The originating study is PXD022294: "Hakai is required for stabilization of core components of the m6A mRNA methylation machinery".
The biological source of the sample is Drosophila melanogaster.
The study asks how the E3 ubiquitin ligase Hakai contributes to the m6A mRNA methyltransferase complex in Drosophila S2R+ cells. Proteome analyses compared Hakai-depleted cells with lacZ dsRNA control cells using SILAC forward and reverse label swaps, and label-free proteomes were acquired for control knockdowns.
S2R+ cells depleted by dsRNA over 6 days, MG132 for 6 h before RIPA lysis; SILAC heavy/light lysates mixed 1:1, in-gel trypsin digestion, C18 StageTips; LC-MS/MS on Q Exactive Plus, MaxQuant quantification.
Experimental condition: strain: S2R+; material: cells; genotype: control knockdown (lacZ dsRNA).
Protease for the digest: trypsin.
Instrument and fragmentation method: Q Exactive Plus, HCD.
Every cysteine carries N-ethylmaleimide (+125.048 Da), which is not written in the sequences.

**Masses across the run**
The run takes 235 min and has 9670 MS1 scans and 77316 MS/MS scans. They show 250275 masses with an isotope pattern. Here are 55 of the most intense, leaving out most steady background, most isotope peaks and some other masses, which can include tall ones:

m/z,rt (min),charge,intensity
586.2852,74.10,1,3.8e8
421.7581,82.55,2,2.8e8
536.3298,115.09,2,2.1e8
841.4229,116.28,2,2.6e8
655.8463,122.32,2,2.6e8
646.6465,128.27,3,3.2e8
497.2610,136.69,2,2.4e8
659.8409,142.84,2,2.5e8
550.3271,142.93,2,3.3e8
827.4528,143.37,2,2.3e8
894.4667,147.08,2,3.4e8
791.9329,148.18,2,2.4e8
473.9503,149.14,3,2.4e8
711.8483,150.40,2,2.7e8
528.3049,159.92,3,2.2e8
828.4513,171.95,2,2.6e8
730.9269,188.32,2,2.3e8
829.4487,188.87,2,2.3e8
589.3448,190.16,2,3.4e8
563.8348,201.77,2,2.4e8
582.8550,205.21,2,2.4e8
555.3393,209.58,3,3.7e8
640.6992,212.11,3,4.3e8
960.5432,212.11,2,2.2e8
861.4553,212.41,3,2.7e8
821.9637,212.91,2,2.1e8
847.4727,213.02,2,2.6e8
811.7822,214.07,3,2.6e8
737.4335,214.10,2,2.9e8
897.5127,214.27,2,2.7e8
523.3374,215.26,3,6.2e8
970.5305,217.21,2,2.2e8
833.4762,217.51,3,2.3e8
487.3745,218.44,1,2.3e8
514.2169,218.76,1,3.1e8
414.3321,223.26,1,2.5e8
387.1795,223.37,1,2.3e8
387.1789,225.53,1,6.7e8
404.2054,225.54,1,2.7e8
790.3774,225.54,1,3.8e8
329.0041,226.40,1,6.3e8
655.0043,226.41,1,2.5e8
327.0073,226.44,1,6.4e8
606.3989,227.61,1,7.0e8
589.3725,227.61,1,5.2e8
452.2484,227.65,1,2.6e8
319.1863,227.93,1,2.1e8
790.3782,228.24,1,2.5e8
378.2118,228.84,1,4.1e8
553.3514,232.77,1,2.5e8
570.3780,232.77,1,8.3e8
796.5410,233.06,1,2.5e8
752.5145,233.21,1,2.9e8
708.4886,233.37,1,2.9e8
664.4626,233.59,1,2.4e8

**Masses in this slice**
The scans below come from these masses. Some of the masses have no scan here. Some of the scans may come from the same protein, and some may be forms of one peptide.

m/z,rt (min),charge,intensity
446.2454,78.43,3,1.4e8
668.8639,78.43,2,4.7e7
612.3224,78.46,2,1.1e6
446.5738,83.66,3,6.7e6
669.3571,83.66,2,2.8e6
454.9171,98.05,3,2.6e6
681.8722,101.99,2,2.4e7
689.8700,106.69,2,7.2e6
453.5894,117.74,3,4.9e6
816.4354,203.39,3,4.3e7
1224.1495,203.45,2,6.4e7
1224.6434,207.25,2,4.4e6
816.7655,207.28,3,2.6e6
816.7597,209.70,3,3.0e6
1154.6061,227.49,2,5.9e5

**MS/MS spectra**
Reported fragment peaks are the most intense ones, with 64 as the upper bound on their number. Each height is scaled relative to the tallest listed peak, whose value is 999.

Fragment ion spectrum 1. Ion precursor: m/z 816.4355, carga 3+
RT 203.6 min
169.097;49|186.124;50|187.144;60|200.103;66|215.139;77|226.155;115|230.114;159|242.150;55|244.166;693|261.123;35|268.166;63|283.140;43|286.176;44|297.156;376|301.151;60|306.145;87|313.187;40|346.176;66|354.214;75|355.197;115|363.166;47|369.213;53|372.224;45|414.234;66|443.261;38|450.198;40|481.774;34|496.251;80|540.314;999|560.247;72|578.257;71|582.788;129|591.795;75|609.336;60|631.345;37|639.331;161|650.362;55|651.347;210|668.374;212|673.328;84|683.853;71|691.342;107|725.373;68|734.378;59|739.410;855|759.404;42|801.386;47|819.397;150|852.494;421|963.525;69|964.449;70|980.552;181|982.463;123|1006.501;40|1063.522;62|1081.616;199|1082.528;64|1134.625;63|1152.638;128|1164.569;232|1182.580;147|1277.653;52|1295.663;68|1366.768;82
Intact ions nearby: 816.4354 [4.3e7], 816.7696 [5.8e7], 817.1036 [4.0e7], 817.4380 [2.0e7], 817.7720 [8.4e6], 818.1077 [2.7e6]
Candidates:
- SAFGSQLQYVTLATQIAQPAQPK (prob. 99%)
Assigned peaks: 169.10 internal PA; 187.14 internal TL-28; 200.10 internal AQ; 215.14 internal TL; 226.16 y2-18; 230.11 internal TQ; 242.15 internal QL; 244.17 y2; 268.17 internal TLA-18; 283.14 internal ATQ-18; 286.18 internal TLA; 297.16 internal AQP; 301.15 internal ATQ; 306.15 b3; 313.19 internal QIA; 354.21 y3-18; 355.20 y3-17; 363.17 b4; 372.22 y3; 414.23 internal LATQ; 443.26 y4; 450.20 b5; 540.31 y5; 560.25 b6-18; 578.26 b6; 651.35 y6-17; 668.37 y6; 673.33 b7-18; 691.34 b7; 739.41 y7; 801.39 b8-18; 819.40 b8; 852.49 y8; 963.53 y9-17; 964.45 b9-18; 980.55 y9; 982.46 b9; 1063.52 b10-18; 1134.63 y11-18; 1152.64 y11; 1164.57 b11-18; 1182.58 b11; 1277.65 b12-18; 1295.66 b12; 1366.77 y13

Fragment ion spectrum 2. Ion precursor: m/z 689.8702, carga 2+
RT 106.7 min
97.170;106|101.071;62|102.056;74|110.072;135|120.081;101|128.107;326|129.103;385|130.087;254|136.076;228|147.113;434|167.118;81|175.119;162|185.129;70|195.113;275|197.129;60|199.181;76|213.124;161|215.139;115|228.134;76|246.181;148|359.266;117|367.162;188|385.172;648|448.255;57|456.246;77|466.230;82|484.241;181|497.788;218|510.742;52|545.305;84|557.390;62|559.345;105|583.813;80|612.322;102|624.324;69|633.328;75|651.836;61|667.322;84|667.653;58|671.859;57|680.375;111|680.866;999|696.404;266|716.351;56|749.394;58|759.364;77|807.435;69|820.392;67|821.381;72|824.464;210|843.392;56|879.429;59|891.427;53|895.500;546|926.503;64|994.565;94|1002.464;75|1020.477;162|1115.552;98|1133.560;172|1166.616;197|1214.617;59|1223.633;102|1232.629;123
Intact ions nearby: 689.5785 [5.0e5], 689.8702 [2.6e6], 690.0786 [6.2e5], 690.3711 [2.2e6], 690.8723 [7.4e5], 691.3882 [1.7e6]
Candidates:
- (ac)-IGGDVAQHAELVK (prob. 55%)
Assigned peaks: 101.07 Imm-Q; 102.06 Imm-E; 110.07 Imm-H; 128.11 a1; 129.10 y1-18; 130.09 y1-17; 147.11 y1; 185.13 a2; 195.11 b2-18; 213.12 b2; 246.18 y2; 359.27 y3; 367.16 b4-18; 385.17 b4; 448.26 y8^2; 456.25 a5; 466.23 b5-18; 484.24 b5; 497.79 y9^2; 510.74 b10^2; 559.35 y5; 583.81 y11^2; 612.32 y12^2; 680.87 prec-18^2; 696.40 y6; 807.44 y7-17; 820.39 b8; 824.46 y7; 891.43 b9; 895.50 y8; 994.57 y9; 1002.46 b10-18; 1020.48 b10; 1115.55 b11-18; 1133.56 b11; 1166.62 y11; 1214.62 b12-18; 1223.63 y12; 1232.63 b12

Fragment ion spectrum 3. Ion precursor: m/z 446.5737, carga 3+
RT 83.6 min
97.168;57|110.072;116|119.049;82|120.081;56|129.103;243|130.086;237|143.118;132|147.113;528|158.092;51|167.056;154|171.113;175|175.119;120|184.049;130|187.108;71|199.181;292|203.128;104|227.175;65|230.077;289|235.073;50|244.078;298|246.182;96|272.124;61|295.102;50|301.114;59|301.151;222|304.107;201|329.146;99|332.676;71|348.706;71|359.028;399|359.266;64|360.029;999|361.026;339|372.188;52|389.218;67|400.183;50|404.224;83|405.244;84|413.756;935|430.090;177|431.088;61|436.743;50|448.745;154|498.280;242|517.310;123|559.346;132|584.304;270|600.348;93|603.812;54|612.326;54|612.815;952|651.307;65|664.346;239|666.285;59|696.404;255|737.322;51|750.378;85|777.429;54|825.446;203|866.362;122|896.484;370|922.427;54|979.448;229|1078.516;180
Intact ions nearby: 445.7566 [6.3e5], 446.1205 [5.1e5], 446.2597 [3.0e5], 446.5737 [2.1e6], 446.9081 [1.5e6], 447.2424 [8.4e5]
Candidates:
- IGGDVAQ(deam)HAELVK (prob. 99%)
Assigned peaks: 110.07 Imm-H; 129.10 y1-18; 130.09 y1-17; 143.12 a2; 147.11 y1; 171.11 b2; 230.08 internal GGD; 246.18 y2; 272.12 internal GDV; 329.15 internal GGDV; 348.71 y6^2; 359.27 y3; 404.22 y7-18^2; 448.75 y8^2; 498.28 y9^2; 559.35 y5; 584.30 y11^2; 603.81 y12-18^2; 612.82 y12^2; 696.40 y6; 825.45 y7; 896.48 y8; 979.45 b10

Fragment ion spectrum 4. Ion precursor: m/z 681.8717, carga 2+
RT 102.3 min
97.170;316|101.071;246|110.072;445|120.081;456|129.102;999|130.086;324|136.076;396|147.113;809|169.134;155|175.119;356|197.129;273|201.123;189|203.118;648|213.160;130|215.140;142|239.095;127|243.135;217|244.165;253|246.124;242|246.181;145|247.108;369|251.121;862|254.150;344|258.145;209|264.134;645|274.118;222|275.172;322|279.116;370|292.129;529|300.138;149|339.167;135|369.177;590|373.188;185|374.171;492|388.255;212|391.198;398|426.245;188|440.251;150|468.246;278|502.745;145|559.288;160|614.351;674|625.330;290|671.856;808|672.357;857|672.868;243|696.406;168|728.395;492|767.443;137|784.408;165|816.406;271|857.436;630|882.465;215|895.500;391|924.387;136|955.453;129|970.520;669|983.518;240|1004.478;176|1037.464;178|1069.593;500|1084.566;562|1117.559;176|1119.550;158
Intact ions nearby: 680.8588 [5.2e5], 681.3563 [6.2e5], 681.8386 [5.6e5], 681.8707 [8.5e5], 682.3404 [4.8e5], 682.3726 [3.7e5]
Candidates:
- (+26)-IGGDVAQHAELVK (prob. 45%)
Assigned peaks: 101.07 Imm-Q; 110.07 Imm-H; 129.10 y1-18; 130.09 y1-17; 147.11 y1; 169.13 a2; 197.13 b2; 246.18 y2; 254.15 b3; 369.18 b4; 440.25 a5; 468.25 b5; 502.75 b10^2; 559.29 b11^2; 672.87 prec-18^2; 696.41 y6; 857.44 b9-18; 895.50 y8; 1004.48 b10; 1117.56 b11

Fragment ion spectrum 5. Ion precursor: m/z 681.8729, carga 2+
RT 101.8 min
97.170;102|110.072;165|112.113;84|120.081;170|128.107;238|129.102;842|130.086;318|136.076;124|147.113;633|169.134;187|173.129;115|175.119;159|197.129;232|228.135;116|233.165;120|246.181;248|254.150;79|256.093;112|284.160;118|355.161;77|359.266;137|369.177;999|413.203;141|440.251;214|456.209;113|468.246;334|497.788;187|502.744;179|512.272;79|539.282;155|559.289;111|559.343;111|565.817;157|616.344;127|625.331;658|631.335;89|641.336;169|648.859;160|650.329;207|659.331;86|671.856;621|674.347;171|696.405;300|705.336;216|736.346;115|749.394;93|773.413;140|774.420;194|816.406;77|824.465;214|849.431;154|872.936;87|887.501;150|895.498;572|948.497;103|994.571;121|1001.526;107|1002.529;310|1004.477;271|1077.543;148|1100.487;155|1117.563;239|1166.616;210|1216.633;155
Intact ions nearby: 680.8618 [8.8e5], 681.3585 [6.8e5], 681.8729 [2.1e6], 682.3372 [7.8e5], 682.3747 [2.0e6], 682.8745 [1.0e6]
Candidates:
- (+26)-IGGDVAQHAELVK (prob. 30%)
Assigned peaks: 110.07 Imm-H; 112.11 a1; 129.10 y1-18; 130.09 y1-17; 147.11 y1; 169.13 a2; 197.13 b2; 246.18 y2; 254.15 b3; 359.27 y3; 369.18 b4; 440.25 a5; 468.25 b5; 497.79 y9^2; 502.74 b10^2; 539.28 b6; 559.29 b11^2; 559.34 y5; 696.41 y6; 824.47 y7; 895.50 y8; 994.57 y9; 1004.48 b10; 1117.56 b11; 1166.62 y11; 1216.63 b12

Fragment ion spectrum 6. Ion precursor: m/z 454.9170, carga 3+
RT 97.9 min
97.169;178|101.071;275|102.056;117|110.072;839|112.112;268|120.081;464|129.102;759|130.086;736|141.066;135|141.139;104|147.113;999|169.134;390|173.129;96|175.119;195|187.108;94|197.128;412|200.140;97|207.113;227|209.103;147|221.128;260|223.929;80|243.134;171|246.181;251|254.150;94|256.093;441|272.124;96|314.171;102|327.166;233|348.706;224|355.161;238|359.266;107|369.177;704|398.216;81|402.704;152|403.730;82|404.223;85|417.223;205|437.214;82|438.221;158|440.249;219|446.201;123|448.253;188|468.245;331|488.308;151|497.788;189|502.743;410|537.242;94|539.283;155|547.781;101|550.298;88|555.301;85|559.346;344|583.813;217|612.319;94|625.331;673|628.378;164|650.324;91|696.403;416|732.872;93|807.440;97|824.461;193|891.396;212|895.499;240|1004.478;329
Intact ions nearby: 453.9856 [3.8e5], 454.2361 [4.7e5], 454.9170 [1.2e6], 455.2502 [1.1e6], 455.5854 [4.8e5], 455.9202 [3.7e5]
Compared with scan 3, the neutral mass is about 25.03 Da heavier. Recurring here: scan 3's y1, y2, y3, y5, y6 and y6^2. Shifted by that mass: scan 3's b10 to 1004.48.
Candidates:
- (+26)-IGGDVAQHAELVK (prob. 80%)
Assigned peaks: 101.07 Imm-Q; 102.06 Imm-E; 110.07 Imm-H; 112.11 a1; 129.10 y1-18; 130.09 y1-17; 147.11 y1; 169.13 a2; 197.13 b2; 209.10 internal HA; 243.13 internal EL; 246.18 y2; 254.15 b3; 272.12 internal GDV; 314.17 internal AEL; 348.71 y6^2; 359.27 y3; 369.18 b4; 402.70 b8^2; 403.73 y7-18^2; 404.22 y7-17^2; 438.22 b9^2; 440.25 a5; 448.25 y8^2; 468.25 b5; 488.31 y4; 497.79 y9^2; 502.74 b10^2; 539.28 b6; 555.30 y10^2; 559.35 y5; 583.81 y11^2; 612.32 y12^2; 696.40 y6; 807.44 y7-17; 824.46 y7; 895.50 y8; 1004.48 b10

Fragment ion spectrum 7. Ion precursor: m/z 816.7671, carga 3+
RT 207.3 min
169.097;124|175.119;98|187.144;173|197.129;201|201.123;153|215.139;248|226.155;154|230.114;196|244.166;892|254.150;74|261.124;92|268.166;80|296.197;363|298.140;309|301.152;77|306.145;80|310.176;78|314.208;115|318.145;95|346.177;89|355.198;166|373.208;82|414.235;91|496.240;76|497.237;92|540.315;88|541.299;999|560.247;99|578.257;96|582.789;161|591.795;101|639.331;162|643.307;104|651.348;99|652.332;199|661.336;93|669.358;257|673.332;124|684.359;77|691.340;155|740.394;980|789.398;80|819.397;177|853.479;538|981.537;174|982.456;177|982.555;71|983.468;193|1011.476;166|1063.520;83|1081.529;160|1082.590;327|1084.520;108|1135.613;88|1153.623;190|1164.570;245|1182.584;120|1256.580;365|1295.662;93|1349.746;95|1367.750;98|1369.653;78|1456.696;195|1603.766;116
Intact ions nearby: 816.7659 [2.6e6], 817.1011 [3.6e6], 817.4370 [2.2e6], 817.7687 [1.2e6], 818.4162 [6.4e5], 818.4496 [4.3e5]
Relative to scan 1, this peptide measures about 0.99 Da heavier. Shared peaks include that scan's b3, b6, b7, b8, b9, b11, b12 and y2. Shifted by that mass: that scan's y5 to 541.30, y6 to 669.36, y7 to 740.39, y8 to 853.48, y9 to 981.54.
Candidates:
- SAFGSQLQYVTLATQIAQPAQ(deam)PK (prob. 99%)
Assigned peaks: 169.10 internal PA; 187.14 internal TL-28; 197.13 internal TL-18; 201.12 internal VT; 215.14 internal TL; 226.16 y2-18; 230.11 internal TQ; 244.17 y2; 296.20 internal VTL-18; 298.14 internal PAQ(deam); 301.15 internal ATQ; 306.15 b3; 314.21 internal VTL; 355.20 y3-18; 373.21 y3; 414.24 internal LATQ; 541.30 y5; 560.25 b6-18; 578.26 b6; 652.33 y6-17; 669.36 y6; 673.33 b7-18; 691.34 b7; 740.39 y7; 819.40 b8; 853.48 y8; 981.54 y9; 982.46 b9; 983.47 b9 M+1; 1063.52 b10-18; 1081.53 b10; 1082.59 y10; 1135.61 y11-18; 1153.62 y11; 1164.57 b11-18; 1182.58 b11; 1295.66 b12; 1349.75 y13-18; 1367.75 y13

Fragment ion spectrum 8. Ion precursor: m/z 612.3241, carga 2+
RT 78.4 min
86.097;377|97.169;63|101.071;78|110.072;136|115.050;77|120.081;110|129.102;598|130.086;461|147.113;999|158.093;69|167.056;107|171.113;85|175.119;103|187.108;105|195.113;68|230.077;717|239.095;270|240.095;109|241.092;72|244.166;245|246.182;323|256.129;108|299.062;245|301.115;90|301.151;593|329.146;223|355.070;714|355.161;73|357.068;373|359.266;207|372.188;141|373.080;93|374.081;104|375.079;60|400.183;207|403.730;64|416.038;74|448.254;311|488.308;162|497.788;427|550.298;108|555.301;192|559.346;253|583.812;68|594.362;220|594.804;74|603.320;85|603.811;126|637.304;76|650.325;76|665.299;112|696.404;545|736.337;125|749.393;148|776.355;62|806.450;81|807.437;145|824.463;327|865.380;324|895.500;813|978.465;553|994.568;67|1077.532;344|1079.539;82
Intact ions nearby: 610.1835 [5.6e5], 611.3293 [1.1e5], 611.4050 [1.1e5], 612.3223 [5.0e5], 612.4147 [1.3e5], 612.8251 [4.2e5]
Against scan 3, this peptide measures about 114.07 Da lighter. Recurring here: that scan's y1, y2, y3, y5 and y6. Moved by the same mass: scan 3's b10 to 865.38 (b9 here).
Candidates:
- GGDVAQHAELVK (prob. 99%)
Assigned peaks: 86.10 Imm-L/I; 101.07 Imm-Q; 110.07 Imm-H; 115.05 b2; 129.10 y1-18; 130.09 y1-17; 147.11 y1; 171.11 internal VA; 230.08 b3; 246.18 y2; 301.15 a4; 329.15 b4; 359.27 y3; 372.19 a5; 400.18 b5; 403.73 y7-18^2; 448.25 y8^2; 488.31 y4; 497.79 y9^2; 555.30 y10^2; 559.35 y5; 583.81 y11^2; 603.32 prec-18^2; 603.81 prec-17^2; 637.30 a7; 665.30 b7; 696.40 y6; 736.34 b8; 806.45 y7-18; 807.44 y7-17; 824.46 y7; 865.38 b9; 895.50 y8; 978.47 b10; 994.57 y9; 1077.53 b11

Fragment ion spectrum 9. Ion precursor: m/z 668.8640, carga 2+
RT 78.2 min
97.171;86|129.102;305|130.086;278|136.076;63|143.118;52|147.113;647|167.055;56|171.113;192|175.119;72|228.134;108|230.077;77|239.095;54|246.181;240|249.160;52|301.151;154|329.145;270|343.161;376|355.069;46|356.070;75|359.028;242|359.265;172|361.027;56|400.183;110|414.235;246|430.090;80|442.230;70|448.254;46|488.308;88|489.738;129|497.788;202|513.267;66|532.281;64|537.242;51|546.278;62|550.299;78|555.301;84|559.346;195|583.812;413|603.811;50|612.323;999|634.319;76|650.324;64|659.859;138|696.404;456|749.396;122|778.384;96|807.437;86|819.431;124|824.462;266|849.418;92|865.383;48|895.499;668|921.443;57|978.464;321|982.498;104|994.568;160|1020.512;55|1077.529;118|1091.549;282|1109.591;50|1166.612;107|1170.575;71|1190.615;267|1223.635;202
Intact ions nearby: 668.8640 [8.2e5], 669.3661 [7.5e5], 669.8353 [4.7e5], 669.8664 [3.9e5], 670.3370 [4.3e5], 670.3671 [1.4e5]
Compared with scan 3, this peptide measures about 0.99 Da lighter. The peaks in common include that scan's b2, y1, y2, y3, y5 and y6. Moved by the same mass, divided by the ion's charge: scan 3's b10 to 978.46, y7 to 824.46, y8 to 895.50, y8^2 to 448.25, y9^2 to 497.79.
Candidates:
- IGGDVAQHAELVK (prob. 99%)
Assigned peaks: 129.10 y1-18; 130.09 y1-17; 143.12 a2; 147.11 y1; 171.11 b2; 228.13 b3; 230.08 internal GGD; 246.18 y2; 329.15 internal GGDV; 343.16 b4; 359.27 y3; 414.24 a5; 442.23 b5; 448.25 y8^2; 488.31 y4; 489.74 b10^2; 497.79 y9^2; 513.27 b6; 546.28 b11^2; 555.30 y10^2; 559.35 y5; 583.81 y11^2; 603.81 y12-17^2; 612.32 y12^2; 659.86 prec-18^2; 696.40 y6; 778.38 b8; 807.44 y7-17; 824.46 y7; 849.42 b9; 895.50 y8; 978.46 b10; 994.57 y9; 1091.55 b11; 1109.59 y10; 1166.61 y11; 1190.62 b12; 1223.64 y12
Likely interfering peptide: APSTYGGGLSVSSR (2+), giving 175.12 y1; 819.43 y9; 982.50 y10; 1077.53 b12; 1170.58 y12

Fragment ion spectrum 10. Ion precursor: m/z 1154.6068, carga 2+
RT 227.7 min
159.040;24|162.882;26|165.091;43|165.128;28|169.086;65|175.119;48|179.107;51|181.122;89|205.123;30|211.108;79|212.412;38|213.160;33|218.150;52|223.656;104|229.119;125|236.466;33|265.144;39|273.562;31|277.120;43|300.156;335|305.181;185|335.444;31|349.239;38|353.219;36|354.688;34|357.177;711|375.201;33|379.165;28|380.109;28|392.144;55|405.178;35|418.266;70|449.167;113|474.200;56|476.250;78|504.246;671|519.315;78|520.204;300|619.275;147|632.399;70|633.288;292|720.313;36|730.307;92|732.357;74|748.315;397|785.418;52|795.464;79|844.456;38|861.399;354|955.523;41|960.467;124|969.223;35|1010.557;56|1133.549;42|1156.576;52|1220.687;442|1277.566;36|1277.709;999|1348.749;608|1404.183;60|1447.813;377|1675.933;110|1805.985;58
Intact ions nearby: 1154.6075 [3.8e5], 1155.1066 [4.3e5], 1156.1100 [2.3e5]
Candidates:
- (ac)-SVAGFEDIVAGPLSQYLTLSAK (prob. 99%)
Assigned peaks: 211.11 b2-18; 213.16 internal IV; 218.15 y2; 229.12 b2; 277.12 internal FE; 300.16 b3; 305.18 y3; 357.18 b4; 375.20 internal VAGF; 392.14 internal FED; 405.18 internal AGFE; 418.27 y4; 449.17 internal GFED; 476.25 a5; 504.25 b5; 519.32 y5; 632.40 y6; 633.29 b6; 730.31 b7-18; 748.32 b7; 795.46 y7; 861.40 b8; 960.47 b9; 1010.56 y9; 1220.69 y11; 1277.71 y12; 1348.75 y13; 1447.81 y14; 1675.93 y16

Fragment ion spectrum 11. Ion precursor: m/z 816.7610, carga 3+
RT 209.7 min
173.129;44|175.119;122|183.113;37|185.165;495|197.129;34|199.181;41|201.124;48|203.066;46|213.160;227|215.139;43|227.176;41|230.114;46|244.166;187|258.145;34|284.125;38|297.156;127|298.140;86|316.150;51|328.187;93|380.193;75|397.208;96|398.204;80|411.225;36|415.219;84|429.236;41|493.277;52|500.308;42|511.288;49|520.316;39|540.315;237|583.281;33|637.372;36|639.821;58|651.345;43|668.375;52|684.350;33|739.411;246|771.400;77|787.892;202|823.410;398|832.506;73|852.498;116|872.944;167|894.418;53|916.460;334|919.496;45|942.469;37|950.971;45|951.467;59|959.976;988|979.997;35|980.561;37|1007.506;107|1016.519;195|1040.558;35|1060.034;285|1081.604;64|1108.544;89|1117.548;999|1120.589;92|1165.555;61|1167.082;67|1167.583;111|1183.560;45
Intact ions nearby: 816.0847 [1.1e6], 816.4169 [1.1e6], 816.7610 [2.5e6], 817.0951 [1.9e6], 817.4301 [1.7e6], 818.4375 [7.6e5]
Candidates:
- SAFGSQLQ(deam)YVTLATQIAQPAQPK (prob. 50%)
- SAFGSQ(deam)LQYVTLATQIAQPAQPK (prob. 35%)
Same sequence; the site is what is uncertain.
Assigned peaks for the leading candidate: 244.17 y2; 540.32 y5; 651.35 y6-17; 668.38 y6; 739.41 y7; 852.50 y8; 980.56 y9; 1081.60 y10; 1165.56 b11-18; 1183.56 b11

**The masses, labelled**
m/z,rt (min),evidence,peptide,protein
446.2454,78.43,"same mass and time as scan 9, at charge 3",IGGDVAQHAELVK,capt
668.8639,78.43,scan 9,IGGDVAQHAELVK,capt
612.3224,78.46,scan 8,GGDVAQHAELVK,capt
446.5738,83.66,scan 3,IGGDVAQ(deam)HAELVK,capt
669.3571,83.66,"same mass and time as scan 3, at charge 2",IGGDVAQ(deam)HAELVK,capt
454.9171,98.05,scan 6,(+26)-IGGDVAQHAELVK (uncertain),"capt, if the peptide is right"
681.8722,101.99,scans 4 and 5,(+26)-IGGDVAQHAELVK (only a guess),"capt, if the peptide is right"
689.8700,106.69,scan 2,(ac)-IGGDVAQHAELVK (uncertain),"capt, if the peptide is right"
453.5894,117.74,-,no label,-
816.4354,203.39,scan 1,SAFGSQLQYVTLATQIAQPAQPK,capt
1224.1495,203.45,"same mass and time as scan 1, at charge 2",SAFGSQLQYVTLATQIAQPAQPK,capt
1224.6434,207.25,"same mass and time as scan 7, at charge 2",SAFGSQLQYVTLATQIAQPAQ(deam)PK,capt
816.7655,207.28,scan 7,SAFGSQLQYVTLATQIAQPAQ(deam)PK,capt
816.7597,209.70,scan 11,SAFGSQLQ(deam)YVTLATQIAQPAQPK (site uncertain),capt
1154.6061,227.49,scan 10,(ac)-SVAGFEDIVAGPLSQYLTLSAK,capt

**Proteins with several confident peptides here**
- Scans 1, 3, 7, 8, 9, 10 and 11: 4 peptides of Adenylyl cyclase-associated protein (capt, Q9VPX6). These scans cover residues 361-418 of its 783 residues. Scans 2, 4, 5 and 6 may belong here too.